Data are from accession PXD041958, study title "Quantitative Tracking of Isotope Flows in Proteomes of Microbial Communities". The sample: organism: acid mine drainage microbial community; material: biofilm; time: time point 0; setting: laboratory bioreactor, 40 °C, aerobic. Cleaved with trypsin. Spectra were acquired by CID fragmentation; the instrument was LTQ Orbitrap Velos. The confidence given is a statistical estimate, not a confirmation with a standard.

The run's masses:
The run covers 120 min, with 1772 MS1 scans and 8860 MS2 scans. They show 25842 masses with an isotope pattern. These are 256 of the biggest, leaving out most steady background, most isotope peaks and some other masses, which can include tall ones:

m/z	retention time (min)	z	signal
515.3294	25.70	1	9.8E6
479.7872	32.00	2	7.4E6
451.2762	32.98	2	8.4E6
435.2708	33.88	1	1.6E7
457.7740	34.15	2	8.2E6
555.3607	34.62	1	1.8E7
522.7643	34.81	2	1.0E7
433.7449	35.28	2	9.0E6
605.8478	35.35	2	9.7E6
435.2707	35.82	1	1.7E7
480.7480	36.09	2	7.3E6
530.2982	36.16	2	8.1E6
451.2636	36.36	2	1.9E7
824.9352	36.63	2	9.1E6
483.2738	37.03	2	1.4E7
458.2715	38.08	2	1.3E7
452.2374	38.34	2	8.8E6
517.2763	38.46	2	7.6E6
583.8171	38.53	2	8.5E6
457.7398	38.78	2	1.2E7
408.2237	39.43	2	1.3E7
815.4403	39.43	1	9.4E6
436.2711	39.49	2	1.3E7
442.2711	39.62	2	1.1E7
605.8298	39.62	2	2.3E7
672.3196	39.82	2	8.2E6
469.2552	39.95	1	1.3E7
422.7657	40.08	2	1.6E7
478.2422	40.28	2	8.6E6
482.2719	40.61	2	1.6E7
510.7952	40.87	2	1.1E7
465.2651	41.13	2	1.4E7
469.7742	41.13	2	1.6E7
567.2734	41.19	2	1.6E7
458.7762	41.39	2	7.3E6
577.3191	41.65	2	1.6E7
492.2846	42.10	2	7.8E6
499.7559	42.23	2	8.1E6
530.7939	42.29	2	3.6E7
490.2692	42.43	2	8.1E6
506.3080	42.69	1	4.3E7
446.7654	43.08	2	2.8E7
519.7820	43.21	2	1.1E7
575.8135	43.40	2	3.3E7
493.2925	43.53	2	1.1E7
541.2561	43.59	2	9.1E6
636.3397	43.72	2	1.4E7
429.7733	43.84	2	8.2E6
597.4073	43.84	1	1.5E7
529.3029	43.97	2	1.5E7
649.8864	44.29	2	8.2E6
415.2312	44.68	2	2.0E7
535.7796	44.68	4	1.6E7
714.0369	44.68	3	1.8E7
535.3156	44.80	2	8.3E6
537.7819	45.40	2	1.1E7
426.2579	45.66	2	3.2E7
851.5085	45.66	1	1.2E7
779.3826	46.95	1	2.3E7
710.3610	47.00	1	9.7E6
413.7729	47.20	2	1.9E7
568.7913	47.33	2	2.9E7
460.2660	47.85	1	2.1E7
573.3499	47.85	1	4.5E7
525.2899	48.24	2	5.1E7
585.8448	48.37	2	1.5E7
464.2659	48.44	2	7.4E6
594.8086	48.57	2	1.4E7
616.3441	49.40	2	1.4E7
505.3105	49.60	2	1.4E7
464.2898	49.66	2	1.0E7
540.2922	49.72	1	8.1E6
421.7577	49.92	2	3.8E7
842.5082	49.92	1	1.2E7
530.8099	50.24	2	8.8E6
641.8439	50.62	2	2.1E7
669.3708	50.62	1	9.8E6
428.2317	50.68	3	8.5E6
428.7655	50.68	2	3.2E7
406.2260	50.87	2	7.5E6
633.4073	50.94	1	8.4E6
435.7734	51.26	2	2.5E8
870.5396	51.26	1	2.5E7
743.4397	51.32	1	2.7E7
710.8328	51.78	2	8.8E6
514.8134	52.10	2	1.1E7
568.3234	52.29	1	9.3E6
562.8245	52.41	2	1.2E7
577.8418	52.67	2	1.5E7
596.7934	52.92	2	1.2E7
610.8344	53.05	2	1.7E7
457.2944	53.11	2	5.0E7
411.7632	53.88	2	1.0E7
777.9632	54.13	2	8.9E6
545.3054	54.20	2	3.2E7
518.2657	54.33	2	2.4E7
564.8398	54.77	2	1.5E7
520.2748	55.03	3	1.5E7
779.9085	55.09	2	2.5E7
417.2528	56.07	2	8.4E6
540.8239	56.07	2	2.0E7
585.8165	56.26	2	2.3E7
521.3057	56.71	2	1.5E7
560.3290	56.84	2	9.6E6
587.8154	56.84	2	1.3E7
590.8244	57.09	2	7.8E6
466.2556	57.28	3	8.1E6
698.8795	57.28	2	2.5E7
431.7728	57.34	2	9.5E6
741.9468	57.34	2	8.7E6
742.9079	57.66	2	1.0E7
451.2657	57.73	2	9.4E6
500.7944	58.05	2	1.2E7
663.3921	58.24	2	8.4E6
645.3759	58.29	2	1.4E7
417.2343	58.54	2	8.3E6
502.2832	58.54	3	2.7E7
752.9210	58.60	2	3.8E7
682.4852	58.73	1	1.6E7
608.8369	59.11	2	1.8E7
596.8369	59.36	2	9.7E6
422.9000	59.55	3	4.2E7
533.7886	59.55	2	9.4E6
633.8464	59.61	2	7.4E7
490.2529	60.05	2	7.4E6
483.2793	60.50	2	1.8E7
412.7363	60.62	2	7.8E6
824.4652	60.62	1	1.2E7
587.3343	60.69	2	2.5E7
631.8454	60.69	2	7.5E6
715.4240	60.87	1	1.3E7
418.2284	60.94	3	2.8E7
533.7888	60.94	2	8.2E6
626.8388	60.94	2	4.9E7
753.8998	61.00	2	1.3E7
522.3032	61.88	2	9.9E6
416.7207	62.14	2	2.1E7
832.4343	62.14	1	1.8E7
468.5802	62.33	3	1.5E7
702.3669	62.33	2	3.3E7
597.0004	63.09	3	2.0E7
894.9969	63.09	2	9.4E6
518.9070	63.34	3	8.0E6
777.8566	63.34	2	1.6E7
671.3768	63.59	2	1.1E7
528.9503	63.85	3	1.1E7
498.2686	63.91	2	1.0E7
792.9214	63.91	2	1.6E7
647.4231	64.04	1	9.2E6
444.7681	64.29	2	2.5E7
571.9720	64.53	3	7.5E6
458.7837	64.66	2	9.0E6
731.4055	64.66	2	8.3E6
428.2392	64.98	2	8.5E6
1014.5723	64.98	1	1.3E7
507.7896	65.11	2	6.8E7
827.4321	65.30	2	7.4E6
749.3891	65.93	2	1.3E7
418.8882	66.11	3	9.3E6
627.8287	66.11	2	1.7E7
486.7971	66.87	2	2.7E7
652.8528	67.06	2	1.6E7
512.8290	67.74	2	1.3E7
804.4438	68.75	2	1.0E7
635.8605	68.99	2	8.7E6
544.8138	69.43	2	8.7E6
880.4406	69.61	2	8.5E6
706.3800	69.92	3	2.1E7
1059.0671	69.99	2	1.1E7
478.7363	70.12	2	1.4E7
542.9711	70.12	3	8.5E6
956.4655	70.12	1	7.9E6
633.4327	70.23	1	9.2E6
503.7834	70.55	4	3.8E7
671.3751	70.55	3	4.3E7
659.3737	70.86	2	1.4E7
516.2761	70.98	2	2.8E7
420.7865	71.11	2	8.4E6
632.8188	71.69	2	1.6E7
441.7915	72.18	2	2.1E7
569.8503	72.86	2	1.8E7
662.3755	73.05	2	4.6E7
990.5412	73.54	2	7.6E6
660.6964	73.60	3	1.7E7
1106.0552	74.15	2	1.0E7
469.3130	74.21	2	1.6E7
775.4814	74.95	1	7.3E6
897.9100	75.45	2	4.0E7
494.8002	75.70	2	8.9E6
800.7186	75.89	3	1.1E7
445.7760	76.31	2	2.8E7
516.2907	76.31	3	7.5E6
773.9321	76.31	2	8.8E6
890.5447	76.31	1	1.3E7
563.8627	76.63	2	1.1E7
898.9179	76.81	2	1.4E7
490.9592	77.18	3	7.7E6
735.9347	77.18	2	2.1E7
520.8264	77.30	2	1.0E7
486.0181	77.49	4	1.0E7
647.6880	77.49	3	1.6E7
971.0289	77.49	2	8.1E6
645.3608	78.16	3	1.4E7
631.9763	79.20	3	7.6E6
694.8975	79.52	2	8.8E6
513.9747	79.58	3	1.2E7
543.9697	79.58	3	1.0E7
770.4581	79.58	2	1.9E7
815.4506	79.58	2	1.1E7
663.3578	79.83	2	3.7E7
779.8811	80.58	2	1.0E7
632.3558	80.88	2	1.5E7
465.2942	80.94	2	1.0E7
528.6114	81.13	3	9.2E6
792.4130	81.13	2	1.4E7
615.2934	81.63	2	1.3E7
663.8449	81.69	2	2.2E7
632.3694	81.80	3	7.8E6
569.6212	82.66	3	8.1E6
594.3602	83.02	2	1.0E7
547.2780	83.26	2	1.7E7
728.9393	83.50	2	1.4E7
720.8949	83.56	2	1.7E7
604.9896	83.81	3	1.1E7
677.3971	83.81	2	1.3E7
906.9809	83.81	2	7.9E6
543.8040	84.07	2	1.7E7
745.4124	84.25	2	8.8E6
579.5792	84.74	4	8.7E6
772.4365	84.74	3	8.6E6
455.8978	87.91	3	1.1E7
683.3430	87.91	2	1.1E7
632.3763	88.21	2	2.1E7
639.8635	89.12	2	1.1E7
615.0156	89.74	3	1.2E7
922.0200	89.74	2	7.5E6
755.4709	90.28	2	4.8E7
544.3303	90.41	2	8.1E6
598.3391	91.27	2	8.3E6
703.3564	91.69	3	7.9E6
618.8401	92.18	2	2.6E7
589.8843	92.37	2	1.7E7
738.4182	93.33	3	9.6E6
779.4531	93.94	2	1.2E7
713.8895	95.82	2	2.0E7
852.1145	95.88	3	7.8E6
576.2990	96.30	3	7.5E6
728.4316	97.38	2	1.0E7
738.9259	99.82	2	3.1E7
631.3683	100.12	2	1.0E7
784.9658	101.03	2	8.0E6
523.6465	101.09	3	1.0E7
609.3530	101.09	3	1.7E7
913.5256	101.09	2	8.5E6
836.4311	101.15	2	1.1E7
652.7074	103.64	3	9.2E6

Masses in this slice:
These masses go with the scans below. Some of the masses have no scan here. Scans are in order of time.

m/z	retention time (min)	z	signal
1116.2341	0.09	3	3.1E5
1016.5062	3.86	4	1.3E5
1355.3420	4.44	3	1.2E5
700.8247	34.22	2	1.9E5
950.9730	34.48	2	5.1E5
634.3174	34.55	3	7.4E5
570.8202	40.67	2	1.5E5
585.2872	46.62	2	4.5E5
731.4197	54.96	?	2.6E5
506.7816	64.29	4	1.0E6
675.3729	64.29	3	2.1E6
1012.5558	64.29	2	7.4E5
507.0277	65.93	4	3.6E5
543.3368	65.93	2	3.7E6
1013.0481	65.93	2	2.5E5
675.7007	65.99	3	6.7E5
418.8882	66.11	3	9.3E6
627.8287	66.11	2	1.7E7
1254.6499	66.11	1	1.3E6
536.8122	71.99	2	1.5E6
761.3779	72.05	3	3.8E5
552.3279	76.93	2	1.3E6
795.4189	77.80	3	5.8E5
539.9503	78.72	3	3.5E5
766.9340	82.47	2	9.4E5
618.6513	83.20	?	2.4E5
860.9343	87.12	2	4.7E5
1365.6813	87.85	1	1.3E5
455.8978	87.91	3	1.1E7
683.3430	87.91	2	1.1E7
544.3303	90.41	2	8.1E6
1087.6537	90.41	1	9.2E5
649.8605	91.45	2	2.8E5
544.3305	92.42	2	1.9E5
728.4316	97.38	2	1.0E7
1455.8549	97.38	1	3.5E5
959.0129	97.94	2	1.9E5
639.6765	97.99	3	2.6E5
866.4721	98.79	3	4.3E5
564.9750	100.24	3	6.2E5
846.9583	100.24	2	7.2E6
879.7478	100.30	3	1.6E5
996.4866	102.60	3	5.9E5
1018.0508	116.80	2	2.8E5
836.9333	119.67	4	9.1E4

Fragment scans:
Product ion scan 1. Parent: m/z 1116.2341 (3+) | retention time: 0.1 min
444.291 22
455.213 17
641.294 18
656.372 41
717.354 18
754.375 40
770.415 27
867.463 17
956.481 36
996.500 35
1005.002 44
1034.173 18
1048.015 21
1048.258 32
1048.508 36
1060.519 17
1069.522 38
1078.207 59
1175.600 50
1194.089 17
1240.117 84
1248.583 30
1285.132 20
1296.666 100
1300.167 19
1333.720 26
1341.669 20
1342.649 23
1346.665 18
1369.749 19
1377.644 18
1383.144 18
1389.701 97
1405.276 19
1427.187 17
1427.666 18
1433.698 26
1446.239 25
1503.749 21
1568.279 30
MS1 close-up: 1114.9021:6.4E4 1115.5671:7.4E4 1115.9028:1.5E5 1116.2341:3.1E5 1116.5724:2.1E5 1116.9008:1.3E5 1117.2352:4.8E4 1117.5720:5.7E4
Candidate: IPEDLWLEIVQ[Deamidated]GYEILGKEYGENPDVAVR picked at isotope +1
Assignment confidence: probable, 90%
Fragment assignments: 1296.666 (y23++); 1389.701 (y24++); 1240.117 (y22++); 1078.207 (y28+++); 1175.600 (y21++); 1005.002 (y18++); 656.372 (y6); 754.375 (b6); 1069.522 (y19++); 956.481 (y9); 996.500 (b8); 1248.583 (y11); 1568.279 (y27++); 770.415 (y7); 1433.698 (y13); 1446.239 (y25++); 444.291 (y4); 1503.749 (y26++); 717.354 (y13++); 641.294 (int(PEDLW)); 455.213 (b4); 1060.519 (y19-H2O++); 867.463 (b7)

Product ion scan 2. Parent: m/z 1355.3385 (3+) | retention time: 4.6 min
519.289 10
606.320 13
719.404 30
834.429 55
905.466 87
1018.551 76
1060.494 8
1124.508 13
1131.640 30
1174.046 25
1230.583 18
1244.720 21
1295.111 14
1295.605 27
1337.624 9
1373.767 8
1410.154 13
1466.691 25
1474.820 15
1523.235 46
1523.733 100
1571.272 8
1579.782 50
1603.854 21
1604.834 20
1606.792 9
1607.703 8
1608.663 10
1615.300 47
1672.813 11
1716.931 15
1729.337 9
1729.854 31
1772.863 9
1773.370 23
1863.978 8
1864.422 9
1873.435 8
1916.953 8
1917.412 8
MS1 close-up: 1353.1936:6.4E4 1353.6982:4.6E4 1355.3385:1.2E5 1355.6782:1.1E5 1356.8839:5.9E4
Candidate: GFDDGEITHVHGEVNPVSDLEVIETELLLADLSSLSGR picked at isotope +1
Assignment confidence: probable, 90%
Fragment assignments: 1523.733 (b28++ isotope); 905.466 (y9); 1018.551 (y10); 834.429 (y8); 1579.782 (b29++); 1615.300 (b30++); 1523.235 (b28++); 1131.640 (y11); 719.404 (y7); 1295.605 (b24++ isotope); 1466.691 (b27++); 1174.046 (b22++); 1773.370 (b33++ isotope); 1244.720 (y12); 1603.854 (y15); 1230.583 (b23++); 1474.820 (y14); 1716.931 (y16); 1295.111 (b24++); 606.320 (y6); 1124.508 (b21++); 1410.154 (b26++); 1672.813 (b31++); 519.289 (y5); 1864.422 (b35-NH3++); 1729.337 (b32++); 1606.792 (b30-NH3++); 1772.863 (b33++); 1607.703 (b15); 1571.272 (b29-NH3++); 1373.767 (y13)

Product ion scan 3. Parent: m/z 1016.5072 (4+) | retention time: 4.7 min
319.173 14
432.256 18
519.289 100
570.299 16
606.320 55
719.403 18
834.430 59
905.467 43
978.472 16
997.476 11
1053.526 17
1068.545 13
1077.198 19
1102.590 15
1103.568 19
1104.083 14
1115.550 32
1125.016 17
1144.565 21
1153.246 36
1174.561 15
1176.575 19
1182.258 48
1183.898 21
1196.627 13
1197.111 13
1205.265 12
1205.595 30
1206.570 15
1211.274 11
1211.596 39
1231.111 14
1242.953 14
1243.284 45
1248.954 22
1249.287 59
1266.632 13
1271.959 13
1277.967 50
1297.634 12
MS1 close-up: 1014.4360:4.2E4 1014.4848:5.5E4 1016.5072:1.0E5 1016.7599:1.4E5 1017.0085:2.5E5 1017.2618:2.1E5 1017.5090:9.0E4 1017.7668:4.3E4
Candidate: GFDDGEITHVHGEVNPVSDLEVIETELLLADLSSLSGR
Assignment confidence: possible, 60%
Alternatives: other (possible, 40%)
Fragment assignments: 519.289 (y5); 1249.287 (b35+++ isotope); 834.430 (y8); 606.320 (y6); 1277.967 (b36+++); 1182.258 (b33+++); 905.467 (y9); 1153.246 (b32+++); 1115.550 (b31+++); 1248.954 (b35+++); 1077.198 (b30+++); 432.256 (y4); 719.403 (y7); 1053.526 (b29+++); 319.173 (y3); 1211.274 (b34+++)

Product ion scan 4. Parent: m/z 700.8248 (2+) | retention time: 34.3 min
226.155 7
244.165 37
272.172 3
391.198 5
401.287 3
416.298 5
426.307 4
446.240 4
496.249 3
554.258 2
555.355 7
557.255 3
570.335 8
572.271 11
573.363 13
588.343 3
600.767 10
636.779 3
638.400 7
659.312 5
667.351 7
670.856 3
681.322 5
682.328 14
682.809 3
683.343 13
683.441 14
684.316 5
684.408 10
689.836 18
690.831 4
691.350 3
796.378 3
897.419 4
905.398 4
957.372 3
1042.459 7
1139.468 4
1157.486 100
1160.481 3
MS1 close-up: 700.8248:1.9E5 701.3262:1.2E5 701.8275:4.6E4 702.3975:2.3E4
Candidate: SISSETHYHDPK
Assignment confidence: confident, 99%
Fragment assignments: 1157.486 (b10); 244.165 (y2); 600.767 (y10++); 226.155 (y2-H2O); 1042.459 (b9); 659.312 (y5); 1139.468 (b10-H2O); 897.419 (y7); 905.398 (b8); 496.249 (y4); 557.255 (y9++); 796.378 (y6)

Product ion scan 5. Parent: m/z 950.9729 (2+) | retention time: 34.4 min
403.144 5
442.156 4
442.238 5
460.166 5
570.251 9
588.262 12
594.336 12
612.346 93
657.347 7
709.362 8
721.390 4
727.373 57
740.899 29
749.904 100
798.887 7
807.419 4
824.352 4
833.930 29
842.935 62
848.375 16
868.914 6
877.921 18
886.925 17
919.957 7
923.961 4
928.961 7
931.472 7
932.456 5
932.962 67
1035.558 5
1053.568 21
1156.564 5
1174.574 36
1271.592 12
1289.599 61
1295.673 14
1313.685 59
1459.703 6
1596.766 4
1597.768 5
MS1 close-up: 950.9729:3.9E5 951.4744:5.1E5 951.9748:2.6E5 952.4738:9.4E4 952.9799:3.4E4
Candidate: TDADGKPYPTKN[Deamidated]GIHGTK
Assignment confidence: confident, 99%
Fragment assignments: 749.904 (y14++); 612.346 (y6); 842.935 (y16++); 1289.599 (b12); 1313.685 (y12); 727.373 (y7); 1174.574 (b11); 740.899 (y14-H2O++); 833.930 (y16-H2O++); 1053.568 (y10); 877.921 (b17++); 848.375 (b8); 1295.673 (y12-H2O); 1271.592 (b12-H2O); 588.262 (b6); 594.336 (y6-H2O); 570.251 (b6-H2O); 709.362 (y7-H2O); 657.347 (y12++); 798.887 (b15++); 868.914 (b17-H2O++); 1459.703 (b14); 460.166 (b5); 403.144 (b4); 1035.558 (y10-H2O); 442.238 (y4); 1597.768 (b15 isotope); 1156.564 (b11-H2O); 721.390 (y13++); 1596.766 (b15); 442.156 (b5-H2O); 807.419 (y15++)

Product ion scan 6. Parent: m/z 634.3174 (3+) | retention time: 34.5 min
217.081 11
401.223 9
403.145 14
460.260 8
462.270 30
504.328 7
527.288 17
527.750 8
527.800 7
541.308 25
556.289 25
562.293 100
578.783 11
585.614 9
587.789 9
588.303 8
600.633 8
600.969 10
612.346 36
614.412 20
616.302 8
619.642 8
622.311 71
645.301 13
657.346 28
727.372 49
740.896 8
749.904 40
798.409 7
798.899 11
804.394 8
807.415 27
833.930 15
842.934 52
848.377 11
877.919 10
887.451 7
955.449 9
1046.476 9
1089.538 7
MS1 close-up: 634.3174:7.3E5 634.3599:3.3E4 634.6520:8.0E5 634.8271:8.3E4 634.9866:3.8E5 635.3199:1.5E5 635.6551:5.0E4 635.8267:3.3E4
Same neutral mass as scan 5, in a different charge state and at about the same time. The peaks in common include that scan's b8, b17++, y6, y7, y12++, y14++, y15++ and y16++.
Candidate: TDADGKPYPTKN[Deamidated]GIHGTK
Assignment confidence: confident, 99%
Fragment assignments: 562.293 (y16+++); 842.934 (y16++); 727.372 (y7); 749.904 (y14++); 612.346 (y6); 657.346 (y12++); 807.415 (y15++); 527.288 (y10++); 833.930 (y16-H2O++); 403.145 (b4); 645.301 (b12++); 217.081 (b2); 848.377 (b8); 578.783 (b11-H2O++); 600.969 (y17+++ isotope); 877.919 (b17++); 587.789 (b11++); 1046.476 (b10); 600.633 (y17+++); 740.896 (y14-H2O++); 798.409 (y15-H2O++)

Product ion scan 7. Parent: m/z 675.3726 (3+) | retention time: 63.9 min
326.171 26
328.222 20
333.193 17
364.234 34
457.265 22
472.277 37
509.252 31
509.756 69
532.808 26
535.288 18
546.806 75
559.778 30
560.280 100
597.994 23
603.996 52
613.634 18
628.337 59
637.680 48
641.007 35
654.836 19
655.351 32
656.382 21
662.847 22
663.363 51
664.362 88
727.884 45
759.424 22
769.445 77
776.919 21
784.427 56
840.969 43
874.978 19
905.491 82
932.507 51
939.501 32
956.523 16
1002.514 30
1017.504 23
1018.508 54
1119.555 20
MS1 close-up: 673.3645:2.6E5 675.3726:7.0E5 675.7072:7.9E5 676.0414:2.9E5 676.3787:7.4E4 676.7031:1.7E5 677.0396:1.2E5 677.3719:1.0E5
Candidate: LTEILKQ[Deamidated]QHYSPLPVEK
Assignment confidence: possible, 50%
Alternatives: LTEILKQQ[Deamidated]HYSPLPVEK (possible, 50%)
The doubt is over which residue is modified.
Fragment assignments under the best match: 905.491 (y15++); 769.445 (y7); 546.806 (b9++); 628.337 (b10++); 784.427 (y13++); 603.996 (y15+++); 932.507 (y8); 637.680 (y16+++); 727.884 (y12++); 840.969 (y14++); 472.277 (y4); 939.501 (b16++); 326.171 (b3-H2O); 662.847 (b11-H2O++); 457.265 (b4); 776.919 (b13++); 654.836 (y11-H2O++); 874.978 (b15++); 535.288 (y9++); 333.193 (y6-NH3++)

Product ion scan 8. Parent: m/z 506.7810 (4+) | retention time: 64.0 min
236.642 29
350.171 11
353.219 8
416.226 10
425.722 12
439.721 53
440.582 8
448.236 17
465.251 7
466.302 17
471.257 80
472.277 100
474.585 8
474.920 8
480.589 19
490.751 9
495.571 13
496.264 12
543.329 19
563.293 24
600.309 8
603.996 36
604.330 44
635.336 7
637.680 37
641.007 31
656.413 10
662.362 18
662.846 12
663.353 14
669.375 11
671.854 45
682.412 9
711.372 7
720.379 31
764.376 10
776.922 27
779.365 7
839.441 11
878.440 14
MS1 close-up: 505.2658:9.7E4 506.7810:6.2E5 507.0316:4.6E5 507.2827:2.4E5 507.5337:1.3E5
Candidate: LTEILKQQ[Deamidated]HYSPLPVEK
Assignment confidence: unlikely, 20%
Alternatives: LTEILKQ[Deamidated]QHYSPLPVEK (unlikely, 20%); other (possible, 60%)
The doubt is over which residue is modified.
Fragment assignments under the best match: 472.277 (y4); 671.854 (b11++); 604.330 (y15+++ isotope); 637.680 (y16+++); 603.996 (y15+++); 720.379 (b12++); 236.642 (y4++); 776.922 (b13++); 480.589 (b12+++); 448.236 (b11+++); 663.353 (b11-H2O++ isotope); 662.846 (b11-H2O++); 682.412 (y6); 711.372 (b12-H2O++)

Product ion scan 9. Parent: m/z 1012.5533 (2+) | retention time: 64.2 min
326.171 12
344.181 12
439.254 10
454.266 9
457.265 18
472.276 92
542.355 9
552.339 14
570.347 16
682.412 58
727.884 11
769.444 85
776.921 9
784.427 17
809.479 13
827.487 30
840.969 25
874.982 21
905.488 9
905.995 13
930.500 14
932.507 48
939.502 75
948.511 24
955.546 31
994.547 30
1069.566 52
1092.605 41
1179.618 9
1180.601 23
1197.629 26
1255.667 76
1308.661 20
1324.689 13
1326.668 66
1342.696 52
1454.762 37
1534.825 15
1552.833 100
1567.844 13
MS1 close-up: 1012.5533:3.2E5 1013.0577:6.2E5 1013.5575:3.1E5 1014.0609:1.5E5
Candidate: LTEILKQ[Deamidated]QHYSPLPVEK
Assignment confidence: confident, 99%
Fragment assignments: 1552.833 (b13); 472.276 (y4); 769.444 (y7); 1255.667 (b10); 939.502 (b16++); 1326.668 (y11); 682.412 (y6); 1069.566 (y9); 1342.696 (b11); 932.507 (y8); 1092.605 (b9); 1454.762 (y12); 955.546 (b8); 827.487 (b7); 1197.629 (y10); 840.969 (y14++); 1180.601 (y10-NH3); 874.982 (b15++); 1308.661 (y11-H2O); 457.265 (b4); 784.427 (y13++); 570.347 (b5); 1534.825 (b13-H2O); 930.500 (b16-H2O++); 552.339 (b5-H2O); 905.995 (y15++ isotope); 1567.844 (y13); 809.479 (b7-H2O); 1324.689 (b11-H2O); 326.171 (b3-H2O); 344.181 (b3); 727.884 (y12++); 439.254 (b4-H2O); 905.488 (y15++); 1179.618 (y10-H2O); 542.355 (a5); 776.921 (b13++); 454.266 (y4-H2O)

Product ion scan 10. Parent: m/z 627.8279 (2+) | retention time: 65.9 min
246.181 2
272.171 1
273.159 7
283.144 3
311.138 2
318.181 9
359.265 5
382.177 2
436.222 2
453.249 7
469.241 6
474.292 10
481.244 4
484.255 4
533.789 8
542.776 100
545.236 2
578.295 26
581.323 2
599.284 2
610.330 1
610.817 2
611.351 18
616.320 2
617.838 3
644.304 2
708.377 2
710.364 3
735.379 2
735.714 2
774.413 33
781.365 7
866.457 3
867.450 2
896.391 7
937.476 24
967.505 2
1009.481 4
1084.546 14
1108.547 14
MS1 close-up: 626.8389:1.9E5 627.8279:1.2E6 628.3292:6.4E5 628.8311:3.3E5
Candidate: VAFYYHDLVK
Assignment confidence: confident, 99%
Fragment assignments: 542.776 (y8++); 774.413 (y6); 578.295 (y9++); 937.476 (y7); 611.351 (y5); 1108.547 (b9); 1084.546 (y8); 474.292 (y4); 318.181 (b3); 781.365 (b6); 453.249 (a4); 896.391 (b7); 469.241 (y7++); 359.265 (y3); 1009.481 (b8); 481.244 (b4); 283.144 (int(FY-CO)); 545.236 (int(AFYY)); 246.181 (y2); 311.138 (int(FY)); 644.304 (b5); 382.177 (int(AFY))

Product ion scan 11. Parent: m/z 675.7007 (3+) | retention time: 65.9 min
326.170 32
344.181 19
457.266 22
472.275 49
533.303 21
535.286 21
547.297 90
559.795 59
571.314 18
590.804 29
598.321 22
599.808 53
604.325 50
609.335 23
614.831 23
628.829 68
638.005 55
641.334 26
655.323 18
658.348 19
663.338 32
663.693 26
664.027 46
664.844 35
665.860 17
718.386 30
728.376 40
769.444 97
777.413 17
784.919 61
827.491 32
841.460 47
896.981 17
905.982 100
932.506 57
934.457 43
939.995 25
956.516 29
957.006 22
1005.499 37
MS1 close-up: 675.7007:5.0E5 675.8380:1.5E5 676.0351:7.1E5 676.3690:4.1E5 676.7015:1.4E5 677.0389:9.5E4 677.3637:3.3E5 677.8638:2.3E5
Relative to scan 9, the neutral mass is about 0.99 Da heavier. The peaks in common include scan 9's b3, b4, b7, y4, y7 and y8. Moved by the same mass, divided by the ion's charge: scan 9's b13++ to 777.413, b16++ to 939.995, y12++ to 728.376, y13++ to 784.919, y14++ to 841.460.
Candidate: LTEILKQ[Deamidated]Q[Deamidated]HYSPLPVEK
Assignment confidence: confident, 99%
Fragment assignments: 905.982 (y15++); 769.444 (y7); 547.297 (b9++); 628.829 (b10++); 784.919 (y13++); 932.506 (y8); 638.005 (y16+++); 599.808 (y10++); 604.325 (y15+++); 472.275 (y4); 841.460 (y14++); 728.376 (y12++); 326.170 (b3-H2O); 663.338 (b11-H2O++); 827.491 (b7); 590.804 (y10-H2O++); 939.995 (b16++); 457.266 (b4); 535.286 (y9++); 344.181 (b3); 655.323 (y11-H2O++); 777.413 (b13++); 896.981 (y15-H2O++)

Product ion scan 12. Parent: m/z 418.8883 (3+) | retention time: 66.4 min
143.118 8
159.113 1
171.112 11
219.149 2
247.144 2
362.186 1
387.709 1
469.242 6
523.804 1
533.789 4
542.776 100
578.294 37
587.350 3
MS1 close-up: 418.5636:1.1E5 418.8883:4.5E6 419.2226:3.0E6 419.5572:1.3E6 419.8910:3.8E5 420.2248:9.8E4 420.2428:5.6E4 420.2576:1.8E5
The same neutral mass as scan 10, at another charge. Recurring here: scan 10's y7++, y8++ and y9++.
Candidate: VAFYYHDLVK
Assignment confidence: probable, 90%
Fragment assignments: 542.776 (y8++); 578.294 (y9++); 171.112 (b2); 143.118 (a2); 469.242 (y7++); 387.709 (y6++); 362.186 (y8+++)

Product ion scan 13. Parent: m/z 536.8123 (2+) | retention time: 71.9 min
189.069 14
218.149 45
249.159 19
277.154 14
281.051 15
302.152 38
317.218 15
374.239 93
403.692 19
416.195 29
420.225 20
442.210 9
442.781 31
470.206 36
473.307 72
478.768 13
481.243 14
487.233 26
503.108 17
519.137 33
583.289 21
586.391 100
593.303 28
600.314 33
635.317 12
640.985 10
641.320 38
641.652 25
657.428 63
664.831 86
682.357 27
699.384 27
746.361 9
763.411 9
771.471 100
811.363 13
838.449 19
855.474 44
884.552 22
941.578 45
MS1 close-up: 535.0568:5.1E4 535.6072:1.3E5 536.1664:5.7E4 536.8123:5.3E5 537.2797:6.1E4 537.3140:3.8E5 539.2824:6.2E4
Candidate: MGLNALVGVAK
Assignment confidence: confident, 99%
Fragment assignments: 771.471 (y8); 586.391 (y6); 374.239 (y4); 473.307 (y5); 657.428 (y7); 218.149 (y2); 941.578 (y10); 855.474 (b9); 302.152 (b3); 470.206 (b5-NH3); 600.314 (b6); 442.781 (y9++); 416.195 (b4); 699.384 (b7); 682.357 (b7-NH3); 487.233 (b5); 884.552 (y9); 583.289 (b6-NH3); 838.449 (b9-NH3); 317.218 (y3); 189.069 (b2)

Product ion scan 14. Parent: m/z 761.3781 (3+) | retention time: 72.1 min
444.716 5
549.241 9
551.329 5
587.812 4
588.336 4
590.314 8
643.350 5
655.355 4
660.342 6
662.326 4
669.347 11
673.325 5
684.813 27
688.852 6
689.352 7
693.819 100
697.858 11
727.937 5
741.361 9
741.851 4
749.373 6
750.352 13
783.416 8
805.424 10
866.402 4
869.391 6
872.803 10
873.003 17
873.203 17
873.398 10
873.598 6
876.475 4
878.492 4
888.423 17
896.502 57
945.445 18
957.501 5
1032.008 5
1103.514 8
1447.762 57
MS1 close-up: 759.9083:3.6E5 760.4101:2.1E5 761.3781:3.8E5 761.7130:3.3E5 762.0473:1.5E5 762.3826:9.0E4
Candidate: GKHVITM[Oxidation]LPGEGTGPEICEAAR
Assignment confidence: possible, 50%
Alternatives: GKH[Oxidation]VITMLPGEGTGPEICEAAR (possible, 40%)
The doubt is over which residue is modified.
Fragment assignments under the best match: 693.819 (y14++); 896.502 (b8); 684.813 (y14-H2O++); 945.445 (y9); 888.423 (y8); 697.858 (b14++); 669.347 (b13++); 741.361 (y15-H2O++); 549.241 (y5); 783.416 (b7); 1103.514 (y11); 590.314 (b11++); 689.352 (b14-H2O++ isotope); 688.852 (b14-H2O++); 660.342 (b13-H2O++); 444.716 (y8++); 741.851 (y15-NH3++); 878.492 (b8-H2O); 662.326 (y6)

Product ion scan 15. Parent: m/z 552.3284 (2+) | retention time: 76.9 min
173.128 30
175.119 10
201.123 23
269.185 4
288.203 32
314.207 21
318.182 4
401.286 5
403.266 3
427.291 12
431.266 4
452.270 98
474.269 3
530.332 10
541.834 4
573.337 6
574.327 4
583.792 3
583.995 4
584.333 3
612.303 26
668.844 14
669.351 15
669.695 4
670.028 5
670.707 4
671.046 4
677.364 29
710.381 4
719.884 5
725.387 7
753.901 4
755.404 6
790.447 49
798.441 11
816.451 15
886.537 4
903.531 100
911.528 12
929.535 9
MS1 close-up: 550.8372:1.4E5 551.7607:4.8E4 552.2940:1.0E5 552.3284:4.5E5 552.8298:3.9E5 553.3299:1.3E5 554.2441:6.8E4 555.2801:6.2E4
Candidate: TVIIM[Oxidation]ELIR
Assignment confidence: confident, 99%
Fragment assignments: 903.531 (y7); 452.270 (y7++); 790.447 (y6); 288.203 (y2); 173.128 (a2); 677.364 (y5); 201.123 (b2); 314.207 (b3); 816.451 (b7); 427.291 (b4); 911.528 (b8-H2O); 798.441 (b7-H2O); 530.332 (y4); 175.119 (y1); 929.535 (b8); 401.286 (y3); 574.327 (b5)

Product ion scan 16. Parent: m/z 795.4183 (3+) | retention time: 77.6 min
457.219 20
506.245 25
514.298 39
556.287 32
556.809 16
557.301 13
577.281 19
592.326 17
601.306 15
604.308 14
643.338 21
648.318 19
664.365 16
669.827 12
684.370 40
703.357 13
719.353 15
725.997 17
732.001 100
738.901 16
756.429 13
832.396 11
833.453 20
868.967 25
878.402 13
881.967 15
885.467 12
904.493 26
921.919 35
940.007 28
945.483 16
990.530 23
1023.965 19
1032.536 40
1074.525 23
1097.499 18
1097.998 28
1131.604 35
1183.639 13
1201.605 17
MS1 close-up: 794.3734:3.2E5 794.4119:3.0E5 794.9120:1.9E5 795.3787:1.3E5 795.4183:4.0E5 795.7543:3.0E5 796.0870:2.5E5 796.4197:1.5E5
Candidate: FGVSAAAPVAVAAAPAATAAAAATEEK
Assignment confidence: possible, 60%
Alternatives: other (possible, 40%)
Fragment assignments: 1032.536 (y24-NH3++); 506.245 (y4); 577.281 (y5); 648.318 (y6); 1201.605 (y13); 881.967 (y20-H2O++); 719.353 (y7); 601.306 (y13++); 604.308 (b7); 1183.639 (b14)

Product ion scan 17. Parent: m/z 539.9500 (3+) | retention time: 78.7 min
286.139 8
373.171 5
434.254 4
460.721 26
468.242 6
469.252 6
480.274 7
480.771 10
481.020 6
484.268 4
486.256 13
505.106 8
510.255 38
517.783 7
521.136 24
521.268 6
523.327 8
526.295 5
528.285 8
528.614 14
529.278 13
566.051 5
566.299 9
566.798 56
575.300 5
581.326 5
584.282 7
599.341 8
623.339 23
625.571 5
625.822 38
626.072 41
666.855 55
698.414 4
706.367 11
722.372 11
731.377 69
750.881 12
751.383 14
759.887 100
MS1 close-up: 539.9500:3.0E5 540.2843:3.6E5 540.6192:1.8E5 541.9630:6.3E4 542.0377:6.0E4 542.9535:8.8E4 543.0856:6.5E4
Candidate: VGESLLVHQADFFR
Assignment confidence: confident, 99%
Fragment assignments: 759.887 (y13++); 731.377 (y12++); 566.798 (y9++); 666.855 (y11++); 510.255 (y8++); 460.721 (y7++); 623.339 (y10++); 751.383 (y13-H2O++ isotope); 486.256 (b5); 750.881 (y13-H2O++); 722.372 (b13++); 599.341 (b6); 286.139 (b3); 517.783 (b10++); 584.282 (y4); 468.242 (b5-H2O); 469.252 (y3); 575.300 (b11++); 581.326 (b6-H2O); 373.171 (b4)

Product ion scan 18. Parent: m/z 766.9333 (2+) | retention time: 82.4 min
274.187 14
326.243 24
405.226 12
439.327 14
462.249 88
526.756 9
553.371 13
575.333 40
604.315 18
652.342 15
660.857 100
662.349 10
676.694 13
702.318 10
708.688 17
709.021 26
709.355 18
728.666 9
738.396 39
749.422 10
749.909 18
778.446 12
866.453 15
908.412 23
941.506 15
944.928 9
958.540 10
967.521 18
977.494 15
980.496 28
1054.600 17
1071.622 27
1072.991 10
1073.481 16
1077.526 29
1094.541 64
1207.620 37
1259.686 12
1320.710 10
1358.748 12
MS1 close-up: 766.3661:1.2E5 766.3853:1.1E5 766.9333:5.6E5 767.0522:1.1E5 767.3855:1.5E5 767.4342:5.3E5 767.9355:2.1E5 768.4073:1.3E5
Candidate: IVILNNQYLGMVR
Assignment confidence: confident, 99%
Fragment assignments: 660.857 (y11++); 462.249 (y4); 1094.541 (y9); 575.333 (y5); 738.396 (y6); 1207.620 (y10); 980.496 (y8); 1071.622 (b9); 326.243 (b3); 604.315 (y10++); 1054.600 (b9-NH3); 866.453 (y7); 652.342 (y11-NH3++); 941.506 (b8-NH3); 274.187 (y2); 439.327 (b4); 553.371 (b5); 1358.748 (b12); 778.446 (b7-NH3); 405.226 (y3); 1259.686 (b11); 958.540 (b8); 1320.710 (y11)

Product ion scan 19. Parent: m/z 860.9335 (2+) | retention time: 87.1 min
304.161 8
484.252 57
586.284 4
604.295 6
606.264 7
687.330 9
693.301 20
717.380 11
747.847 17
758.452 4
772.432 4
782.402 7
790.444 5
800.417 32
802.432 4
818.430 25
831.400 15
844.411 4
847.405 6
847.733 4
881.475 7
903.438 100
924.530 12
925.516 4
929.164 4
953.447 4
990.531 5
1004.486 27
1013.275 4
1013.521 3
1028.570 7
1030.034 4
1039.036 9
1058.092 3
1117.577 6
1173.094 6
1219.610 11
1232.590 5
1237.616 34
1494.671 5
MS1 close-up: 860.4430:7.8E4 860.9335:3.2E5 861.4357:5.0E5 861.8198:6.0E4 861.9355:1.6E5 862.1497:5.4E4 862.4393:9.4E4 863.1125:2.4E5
Candidate: unidentified

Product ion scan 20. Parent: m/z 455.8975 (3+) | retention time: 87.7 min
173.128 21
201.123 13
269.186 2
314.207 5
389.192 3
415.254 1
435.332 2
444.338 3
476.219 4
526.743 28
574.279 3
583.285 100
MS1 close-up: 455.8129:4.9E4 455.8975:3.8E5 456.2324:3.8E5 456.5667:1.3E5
Candidate: SLITSFFEHER
Assignment confidence: probable, 90%
Fragment assignments: 583.285 (y9++); 526.743 (y8++); 173.128 (a2); 201.123 (b2); 314.207 (b3); 476.219 (y7++); 389.192 (y9+++); 574.279 (y9-H2O++); 415.254 (b4)

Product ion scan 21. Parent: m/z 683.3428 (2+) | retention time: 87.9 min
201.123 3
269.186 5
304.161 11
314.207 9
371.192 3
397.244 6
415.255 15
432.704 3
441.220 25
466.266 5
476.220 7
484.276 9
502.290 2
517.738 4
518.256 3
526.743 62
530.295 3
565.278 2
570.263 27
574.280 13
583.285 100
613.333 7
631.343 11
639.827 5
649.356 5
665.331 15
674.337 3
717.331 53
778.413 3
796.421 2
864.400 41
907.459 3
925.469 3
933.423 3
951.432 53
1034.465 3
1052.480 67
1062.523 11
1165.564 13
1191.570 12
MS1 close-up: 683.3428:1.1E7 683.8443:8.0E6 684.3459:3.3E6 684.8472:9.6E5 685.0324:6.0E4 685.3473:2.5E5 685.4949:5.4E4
The same neutral mass as scan 20, in a different charge state and at about the same time. The peaks in common include that scan's b2, b3, b4, y7++, y8++ and y9++.
Candidate: SLITSFFEHER
Assignment confidence: confident, 99%
Fragment assignments: 583.285 (y9++); 1052.480 (y8); 526.743 (y8++); 717.331 (y5); 951.432 (y7); 864.400 (y6); 570.263 (y4); 441.220 (y3); 415.255 (b4); 574.280 (y9-H2O++); 1165.564 (y9); 1191.570 (b10); 631.343 (b6-H2O); 1062.523 (b9); 304.161 (y2); 484.276 (b5-H2O); 314.207 (b3); 476.220 (y7++); 397.244 (b4-H2O); 639.827 (y10++); 649.356 (b6); 517.738 (y8-H2O++); 907.459 (b8-H2O); 778.413 (b7-H2O); 933.423 (y7-H2O); 674.337 (prec-H2O++); 925.469 (b8); 432.704 (y6++); 1034.465 (y8-H2O); 201.123 (b2); 796.421 (b7); 502.290 (b5)

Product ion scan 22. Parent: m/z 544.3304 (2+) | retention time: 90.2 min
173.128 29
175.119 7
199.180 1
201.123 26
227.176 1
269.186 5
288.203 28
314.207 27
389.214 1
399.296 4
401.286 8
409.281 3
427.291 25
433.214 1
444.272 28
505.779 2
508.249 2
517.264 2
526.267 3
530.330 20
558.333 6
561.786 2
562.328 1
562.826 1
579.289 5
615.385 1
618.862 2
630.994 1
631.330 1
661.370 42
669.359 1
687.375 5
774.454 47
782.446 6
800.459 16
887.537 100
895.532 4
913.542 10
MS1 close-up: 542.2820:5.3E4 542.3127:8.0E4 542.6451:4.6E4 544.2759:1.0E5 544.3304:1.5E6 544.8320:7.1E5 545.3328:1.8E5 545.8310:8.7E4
Against scan 15, this peptide measures about 16.00 Da lighter. The peaks in common include that scan's b2, b3, b4, y1, y2, y3 and y4. Shifted by that mass: scan 15's b5 to 558.333, b7 to 800.459, b8 to 913.542, y5 to 661.370, y6 to 774.454.
Candidate: TVIIMELIR
Assignment confidence: confident, 99%
Fragment assignments: 887.537 (y7); 774.454 (y6); 661.370 (y5); 173.128 (a2); 288.203 (y2); 444.272 (y7++); 314.207 (b3); 201.123 (b2); 427.291 (b4); 530.330 (y4); 800.459 (b7); 913.542 (b8); 401.286 (y3); 175.119 (y1); 558.333 (b5); 782.446 (b7-H2O); 687.375 (b6); 895.532 (b8-H2O); 399.296 (a4); 409.281 (b4-H2O); 669.359 (b6-H2O); 227.176 (int(II)); 199.180 (int(II-CO))

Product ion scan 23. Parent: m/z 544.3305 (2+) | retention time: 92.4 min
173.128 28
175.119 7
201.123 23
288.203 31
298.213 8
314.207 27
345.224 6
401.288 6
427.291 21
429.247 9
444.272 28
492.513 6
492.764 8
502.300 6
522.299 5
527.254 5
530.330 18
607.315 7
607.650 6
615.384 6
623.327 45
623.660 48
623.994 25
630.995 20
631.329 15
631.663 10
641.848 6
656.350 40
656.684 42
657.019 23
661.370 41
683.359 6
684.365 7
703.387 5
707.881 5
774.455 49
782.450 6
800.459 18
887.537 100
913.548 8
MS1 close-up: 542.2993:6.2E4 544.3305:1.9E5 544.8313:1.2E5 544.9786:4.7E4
The same precursor as scan 22, but 2 min later. The peaks in common include that scan's y1, y2, y3, y4, y5, y6, y7 and y7++.
Candidate: TVIIMELIR
Assignment confidence: confident, 99%
Fragment assignments: 887.537 (y7); 774.455 (y6); 661.370 (y5); 288.203 (y2); 444.272 (y7++); 173.128 (a2); 314.207 (b3); 201.123 (b2); 427.291 (b4); 530.330 (y4); 800.459 (b7); 913.548 (b8); 175.119 (y1); 401.288 (y3); 782.450 (b7-H2O)

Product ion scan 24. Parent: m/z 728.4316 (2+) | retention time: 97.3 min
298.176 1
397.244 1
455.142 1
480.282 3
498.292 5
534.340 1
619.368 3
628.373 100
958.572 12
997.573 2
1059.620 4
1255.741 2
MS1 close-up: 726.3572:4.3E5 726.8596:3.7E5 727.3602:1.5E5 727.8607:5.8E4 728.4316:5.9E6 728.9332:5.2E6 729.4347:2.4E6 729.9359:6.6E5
Candidate: SLPVTPDLVVIFR
Assignment confidence: probable, 90%
Fragment assignments: 628.373 (y11++); 958.572 (y8); 498.292 (b5); 1059.620 (y9); 619.368 (y11-H2O++); 480.282 (b5-H2O); 1255.741 (y11); 298.176 (b3); 534.340 (y4); 397.244 (b4)

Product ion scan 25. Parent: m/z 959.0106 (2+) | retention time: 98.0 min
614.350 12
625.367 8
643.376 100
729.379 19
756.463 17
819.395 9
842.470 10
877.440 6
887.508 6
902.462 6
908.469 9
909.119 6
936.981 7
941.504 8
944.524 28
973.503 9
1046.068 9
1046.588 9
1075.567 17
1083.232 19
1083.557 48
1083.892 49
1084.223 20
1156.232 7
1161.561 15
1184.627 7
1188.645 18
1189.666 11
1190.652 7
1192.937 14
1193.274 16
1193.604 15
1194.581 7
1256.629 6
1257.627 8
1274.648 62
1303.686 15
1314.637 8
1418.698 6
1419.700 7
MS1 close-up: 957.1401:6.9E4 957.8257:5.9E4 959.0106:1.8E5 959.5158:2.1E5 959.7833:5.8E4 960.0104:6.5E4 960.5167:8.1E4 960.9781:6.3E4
Candidate: KIGSIDDLMGMIPGAASLK
Assignment confidence: probable, 90%
Fragment assignments: 643.376 (y7); 1274.648 (b12); 944.524 (y10); 729.379 (b7); 1188.645 (y12); 756.463 (y8); 1075.567 (y11); 1303.686 (y13); 1161.561 (b11); 614.350 (b6); 842.470 (b8); 973.503 (b9); 1257.627 (b12-NH3); 625.367 (y7-H2O); 1419.700 (y14 isotope); 1418.698 (y14); 887.508 (y9); 877.440 (b18-NH3++); 1256.629 (b12-H2O)

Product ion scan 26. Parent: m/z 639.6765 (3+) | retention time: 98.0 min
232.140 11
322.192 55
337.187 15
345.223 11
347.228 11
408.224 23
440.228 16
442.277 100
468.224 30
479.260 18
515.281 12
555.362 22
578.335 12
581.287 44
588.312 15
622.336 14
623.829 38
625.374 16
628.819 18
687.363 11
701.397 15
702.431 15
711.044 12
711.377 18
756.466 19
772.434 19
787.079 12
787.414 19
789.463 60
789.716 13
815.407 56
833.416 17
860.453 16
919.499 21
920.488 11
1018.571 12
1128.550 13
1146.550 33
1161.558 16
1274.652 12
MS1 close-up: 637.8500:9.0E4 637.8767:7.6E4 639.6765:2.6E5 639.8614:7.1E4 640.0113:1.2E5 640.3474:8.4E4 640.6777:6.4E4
Same neutral mass as scan 25, in a different charge state and at about the same time. Shared peaks include scan 25's b11, b12 and y8.
Candidate: KIGSIDDLMGMIPGAASLK
Assignment confidence: possible, 60%
Alternatives: other (possible, 40%)
Fragment assignments: 322.192 (y7++); 581.287 (b11++); 756.466 (y8); 711.377 (b7-H2O); 628.819 (b12-H2O++); 1161.558 (b11); 625.374 (y7-H2O); 1274.652 (b12); 347.228 (y3)

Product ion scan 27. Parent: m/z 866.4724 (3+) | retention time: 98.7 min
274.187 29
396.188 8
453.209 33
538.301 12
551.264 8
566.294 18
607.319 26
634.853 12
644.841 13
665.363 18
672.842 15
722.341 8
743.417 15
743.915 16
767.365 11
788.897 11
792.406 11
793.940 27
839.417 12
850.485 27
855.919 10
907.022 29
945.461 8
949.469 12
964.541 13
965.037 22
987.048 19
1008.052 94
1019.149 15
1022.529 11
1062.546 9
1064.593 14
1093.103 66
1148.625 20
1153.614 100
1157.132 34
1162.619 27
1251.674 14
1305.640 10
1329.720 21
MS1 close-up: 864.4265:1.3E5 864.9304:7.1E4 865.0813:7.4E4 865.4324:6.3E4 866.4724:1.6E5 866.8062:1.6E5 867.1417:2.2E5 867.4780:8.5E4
Candidate: QGVQGISDIITRPGLINLDFADVR
Assignment confidence: confident, 99%
Fragment assignments: 1153.614 (b22-H2O++); 1008.052 (y18++); 1093.103 (y20++); 1157.132 (y21++); 453.209 (b5-NH3); 907.022 (y16++); 274.187 (y2); 1162.619 (b22++); 793.940 (y14++); 850.485 (y15++); 607.319 (y5); 965.037 (y17++ isotope); 1329.720 (y12); 1148.625 (y21-NH3++); 987.048 (b19-H2O++); 566.294 (b6-NH3); 665.363 (y12++); 743.915 (y13++ isotope); 743.417 (y13++); 1251.674 (b12-NH3); 1064.593 (y19++); 964.541 (y17++); 634.853 (b12++); 949.469 (y8); 767.365 (b8-H2O); 1062.546 (y9); 722.341 (y6); 396.188 (b4-NH3)

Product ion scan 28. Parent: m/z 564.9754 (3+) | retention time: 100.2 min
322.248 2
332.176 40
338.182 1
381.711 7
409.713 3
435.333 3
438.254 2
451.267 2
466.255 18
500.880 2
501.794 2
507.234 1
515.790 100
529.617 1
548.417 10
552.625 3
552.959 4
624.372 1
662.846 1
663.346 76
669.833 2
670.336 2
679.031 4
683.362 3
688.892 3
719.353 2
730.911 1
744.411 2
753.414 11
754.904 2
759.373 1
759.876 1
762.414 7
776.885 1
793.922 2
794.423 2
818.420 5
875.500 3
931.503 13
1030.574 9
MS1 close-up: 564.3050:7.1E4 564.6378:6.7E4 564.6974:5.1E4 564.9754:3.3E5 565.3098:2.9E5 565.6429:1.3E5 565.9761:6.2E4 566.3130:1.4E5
Candidate: LAGWGYAVLVPDLYR
Assignment confidence: confident, 99%
Fragment assignments: 663.346 (y5); 332.176 (y5++); 931.503 (b9); 1030.574 (b10); 381.711 (y6++); 762.414 (y6); 818.420 (b8); 875.500 (y7); 438.254 (y7++); 719.353 (b7); 451.267 (y3); 744.411 (y6-H2O); 754.904 (y13++); 338.182 (y2)

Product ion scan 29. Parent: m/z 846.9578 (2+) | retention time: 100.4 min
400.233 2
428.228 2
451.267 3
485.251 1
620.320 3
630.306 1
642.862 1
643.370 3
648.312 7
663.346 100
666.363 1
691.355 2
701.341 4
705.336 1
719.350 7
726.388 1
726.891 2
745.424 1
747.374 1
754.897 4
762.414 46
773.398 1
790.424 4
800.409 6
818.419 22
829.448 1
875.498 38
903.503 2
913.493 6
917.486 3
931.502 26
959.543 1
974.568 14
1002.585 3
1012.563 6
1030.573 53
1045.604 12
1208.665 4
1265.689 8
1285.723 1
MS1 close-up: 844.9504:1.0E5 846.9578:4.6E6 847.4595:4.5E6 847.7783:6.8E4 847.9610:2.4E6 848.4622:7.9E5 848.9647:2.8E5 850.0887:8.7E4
Same neutral mass as scan 28, at another charge and at about the same time. Shared peaks include that scan's b8, b9, b10, y3, y5, y6, y7 and y13++.
Candidate: LAGWGYAVLVPDLYR
Assignment confidence: confident, 99%
Fragment assignments: 663.346 (y5); 1030.573 (b10); 762.414 (y6); 875.498 (y7); 931.502 (b9); 818.419 (b8); 974.568 (y8); 1045.604 (y9); 1265.689 (y11); 719.350 (b7); 648.312 (b6); 1012.563 (b10-H2O); 800.409 (b8-H2O); 913.493 (b9-H2O); 754.897 (y13++); 1208.665 (y10); 701.341 (b7-H2O); 790.424 (a8); 620.320 (a6); 451.267 (y3); 400.233 (a4); 428.228 (b4); 691.355 (a7); 903.503 (a9); 726.891 (y12++ isotope); 630.306 (b6-H2O); 726.388 (y12++); 485.251 (b5)

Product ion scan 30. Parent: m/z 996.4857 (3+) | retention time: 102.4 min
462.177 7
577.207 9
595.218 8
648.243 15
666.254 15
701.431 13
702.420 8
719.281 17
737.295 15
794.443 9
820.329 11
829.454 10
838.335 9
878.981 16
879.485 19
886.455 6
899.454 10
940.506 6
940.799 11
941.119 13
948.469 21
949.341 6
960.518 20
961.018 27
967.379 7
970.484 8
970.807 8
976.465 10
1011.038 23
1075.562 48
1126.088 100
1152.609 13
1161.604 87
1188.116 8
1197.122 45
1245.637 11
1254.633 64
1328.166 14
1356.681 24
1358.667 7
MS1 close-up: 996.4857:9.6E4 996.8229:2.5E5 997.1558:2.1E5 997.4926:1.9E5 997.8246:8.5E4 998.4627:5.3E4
Candidate: GSMGFDAATETYVDMIQAGIIDPTKVTR
Assignment confidence: probable, 90%
Fragment assignments: 1126.088 (y20++); 1161.604 (y21++); 1254.633 (y23++); 1075.562 (y19++); 1197.122 (y22++); 961.018 (y17++ isotope); 1356.681 (y25++); 1011.038 (y18++); 948.469 (y26+++); 960.518 (y17++); 879.485 (y16++ isotope); 719.281 (b8-H2O); 878.981 (y16++); 666.254 (b7); 648.243 (b7-H2O); 737.295 (b8); 1328.166 (y24++); 1152.609 (y21-H2O++); 701.431 (y6); 1245.637 (y23-H2O++); 820.329 (b9-H2O); 829.454 (y15++); 577.207 (b6-H2O); 838.335 (b9); 1188.116 (y22-H2O++); 595.218 (b6); 462.177 (b5-H2O); 967.379 (b10)

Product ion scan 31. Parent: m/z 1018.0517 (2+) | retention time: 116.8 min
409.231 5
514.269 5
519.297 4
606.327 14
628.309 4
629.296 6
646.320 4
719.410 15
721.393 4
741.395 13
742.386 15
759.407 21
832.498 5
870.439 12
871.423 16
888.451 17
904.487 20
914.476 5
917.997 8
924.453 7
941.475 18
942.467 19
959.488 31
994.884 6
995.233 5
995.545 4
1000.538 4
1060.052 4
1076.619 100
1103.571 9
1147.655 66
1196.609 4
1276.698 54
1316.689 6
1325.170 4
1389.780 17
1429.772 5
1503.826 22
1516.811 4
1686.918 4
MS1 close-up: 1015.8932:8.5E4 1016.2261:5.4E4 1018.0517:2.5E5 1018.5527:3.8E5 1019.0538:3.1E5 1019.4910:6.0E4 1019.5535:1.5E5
Candidate: SLMSLNLEAPFILSGLAMK
Assignment confidence: confident, 99%
Fragment assignments: 1076.619 (y10); 1147.655 (y11); 1276.698 (y12); 959.488 (b9); 1503.826 (y14); 759.407 (b7); 942.467 (b9-NH3); 941.475 (b9-H2O); 888.451 (b8); 1389.780 (y13); 871.423 (b8-NH3); 742.386 (b7-NH3); 719.410 (y7); 606.327 (y6); 741.395 (b7-H2O); 870.439 (b8-H2O); 917.997 (y17++); 1316.689 (b12); 629.296 (b6-NH3); 514.269 (b5-H2O); 1429.772 (b13); 832.498 (y8); 1686.918 (b16); 519.297 (y5); 646.320 (b6); 1516.811 (b14); 628.309 (b6-H2O)

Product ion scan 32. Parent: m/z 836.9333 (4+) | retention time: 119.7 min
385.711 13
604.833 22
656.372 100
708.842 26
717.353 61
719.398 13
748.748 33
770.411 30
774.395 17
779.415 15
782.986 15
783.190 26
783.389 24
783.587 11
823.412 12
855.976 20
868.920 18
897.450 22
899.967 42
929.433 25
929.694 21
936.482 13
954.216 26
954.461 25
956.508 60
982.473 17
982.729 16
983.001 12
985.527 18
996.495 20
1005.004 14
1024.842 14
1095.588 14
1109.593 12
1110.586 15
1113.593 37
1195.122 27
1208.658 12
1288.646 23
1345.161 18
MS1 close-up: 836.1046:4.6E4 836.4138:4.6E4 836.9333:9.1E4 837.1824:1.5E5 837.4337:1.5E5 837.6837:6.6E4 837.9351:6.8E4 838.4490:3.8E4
Candidate: IPEDLWLEIVQGYEILGKEYGENPDVAVR
Assignment confidence: probable, 90%
Fragment assignments: 656.372 (y6); 717.353 (y13++); 1113.593 (b19++); 770.411 (y7); 1195.122 (b20++); 708.842 (y13-NH3++); 996.495 (b8); 1345.161 (b23++); 1005.004 (y18++); 385.711 (y7++); 1109.593 (b9); 1208.658 (b10)

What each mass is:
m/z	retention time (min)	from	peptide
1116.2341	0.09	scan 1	IPEDLWLEIVQ[Deamidated]GYEILGKEYGENPDVAVR picked at isotope +1
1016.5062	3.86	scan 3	GFDDGEITHVHGEVNPVSDLEVIETELLLADLSSLSGR (uncertain)
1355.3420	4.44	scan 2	GFDDGEITHVHGEVNPVSDLEVIETELLLADLSSLSGR picked at isotope +1
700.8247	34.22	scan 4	SISSETHYHDPK
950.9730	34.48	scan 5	TDADGKPYPTKN[Deamidated]GIHGTK
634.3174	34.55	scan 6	TDADGKPYPTKN[Deamidated]GIHGTK
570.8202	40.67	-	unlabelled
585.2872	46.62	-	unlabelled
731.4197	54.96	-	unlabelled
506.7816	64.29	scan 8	LTEILKQQ[Deamidated]HYSPLPVEK (only a guess)
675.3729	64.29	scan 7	LTEILKQ[Deamidated]QHYSPLPVEK (site uncertain)
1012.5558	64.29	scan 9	LTEILKQ[Deamidated]QHYSPLPVEK
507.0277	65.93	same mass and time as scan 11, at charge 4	LTEILKQ[Deamidated]Q[Deamidated]HYSPLPVEK
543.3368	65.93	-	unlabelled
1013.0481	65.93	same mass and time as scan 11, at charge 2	LTEILKQ[Deamidated]Q[Deamidated]HYSPLPVEK
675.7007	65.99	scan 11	LTEILKQ[Deamidated]Q[Deamidated]HYSPLPVEK
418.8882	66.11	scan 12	VAFYYHDLVK
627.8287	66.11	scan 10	VAFYYHDLVK
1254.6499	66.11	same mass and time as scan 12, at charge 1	VAFYYHDLVK
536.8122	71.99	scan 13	MGLNALVGVAK
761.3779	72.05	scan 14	GKHVITM[Oxidation]LPGEGTGPEICEAAR (site uncertain)
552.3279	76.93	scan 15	TVIIM[Oxidation]ELIR
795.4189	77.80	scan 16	FGVSAAAPVAVAAAPAATAAAAATEEK (uncertain)
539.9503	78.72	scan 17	VGESLLVHQADFFR
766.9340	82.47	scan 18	IVILNNQYLGMVR
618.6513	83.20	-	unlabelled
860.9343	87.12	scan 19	unlabelled
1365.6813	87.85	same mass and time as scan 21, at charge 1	SLITSFFEHER
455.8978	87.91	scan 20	SLITSFFEHER
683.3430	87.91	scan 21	SLITSFFEHER
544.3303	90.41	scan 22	TVIIMELIR
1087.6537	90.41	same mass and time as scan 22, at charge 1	TVIIMELIR
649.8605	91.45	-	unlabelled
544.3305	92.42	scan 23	TVIIMELIR
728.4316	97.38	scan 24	SLPVTPDLVVIFR
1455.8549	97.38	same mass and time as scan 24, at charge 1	SLPVTPDLVVIFR
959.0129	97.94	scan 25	KIGSIDDLMGMIPGAASLK
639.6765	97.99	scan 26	KIGSIDDLMGMIPGAASLK (uncertain)
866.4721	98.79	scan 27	QGVQGISDIITRPGLINLDFADVR
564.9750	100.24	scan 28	LAGWGYAVLVPDLYR
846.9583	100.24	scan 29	LAGWGYAVLVPDLYR
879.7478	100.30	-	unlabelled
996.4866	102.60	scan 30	GSMGFDAATETYVDMIQAGIIDPTKVTR
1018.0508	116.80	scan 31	SLMSLNLEAPFILSGLAMK
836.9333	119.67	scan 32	IPEDLWLEIVQGYEILGKEYGENPDVAVR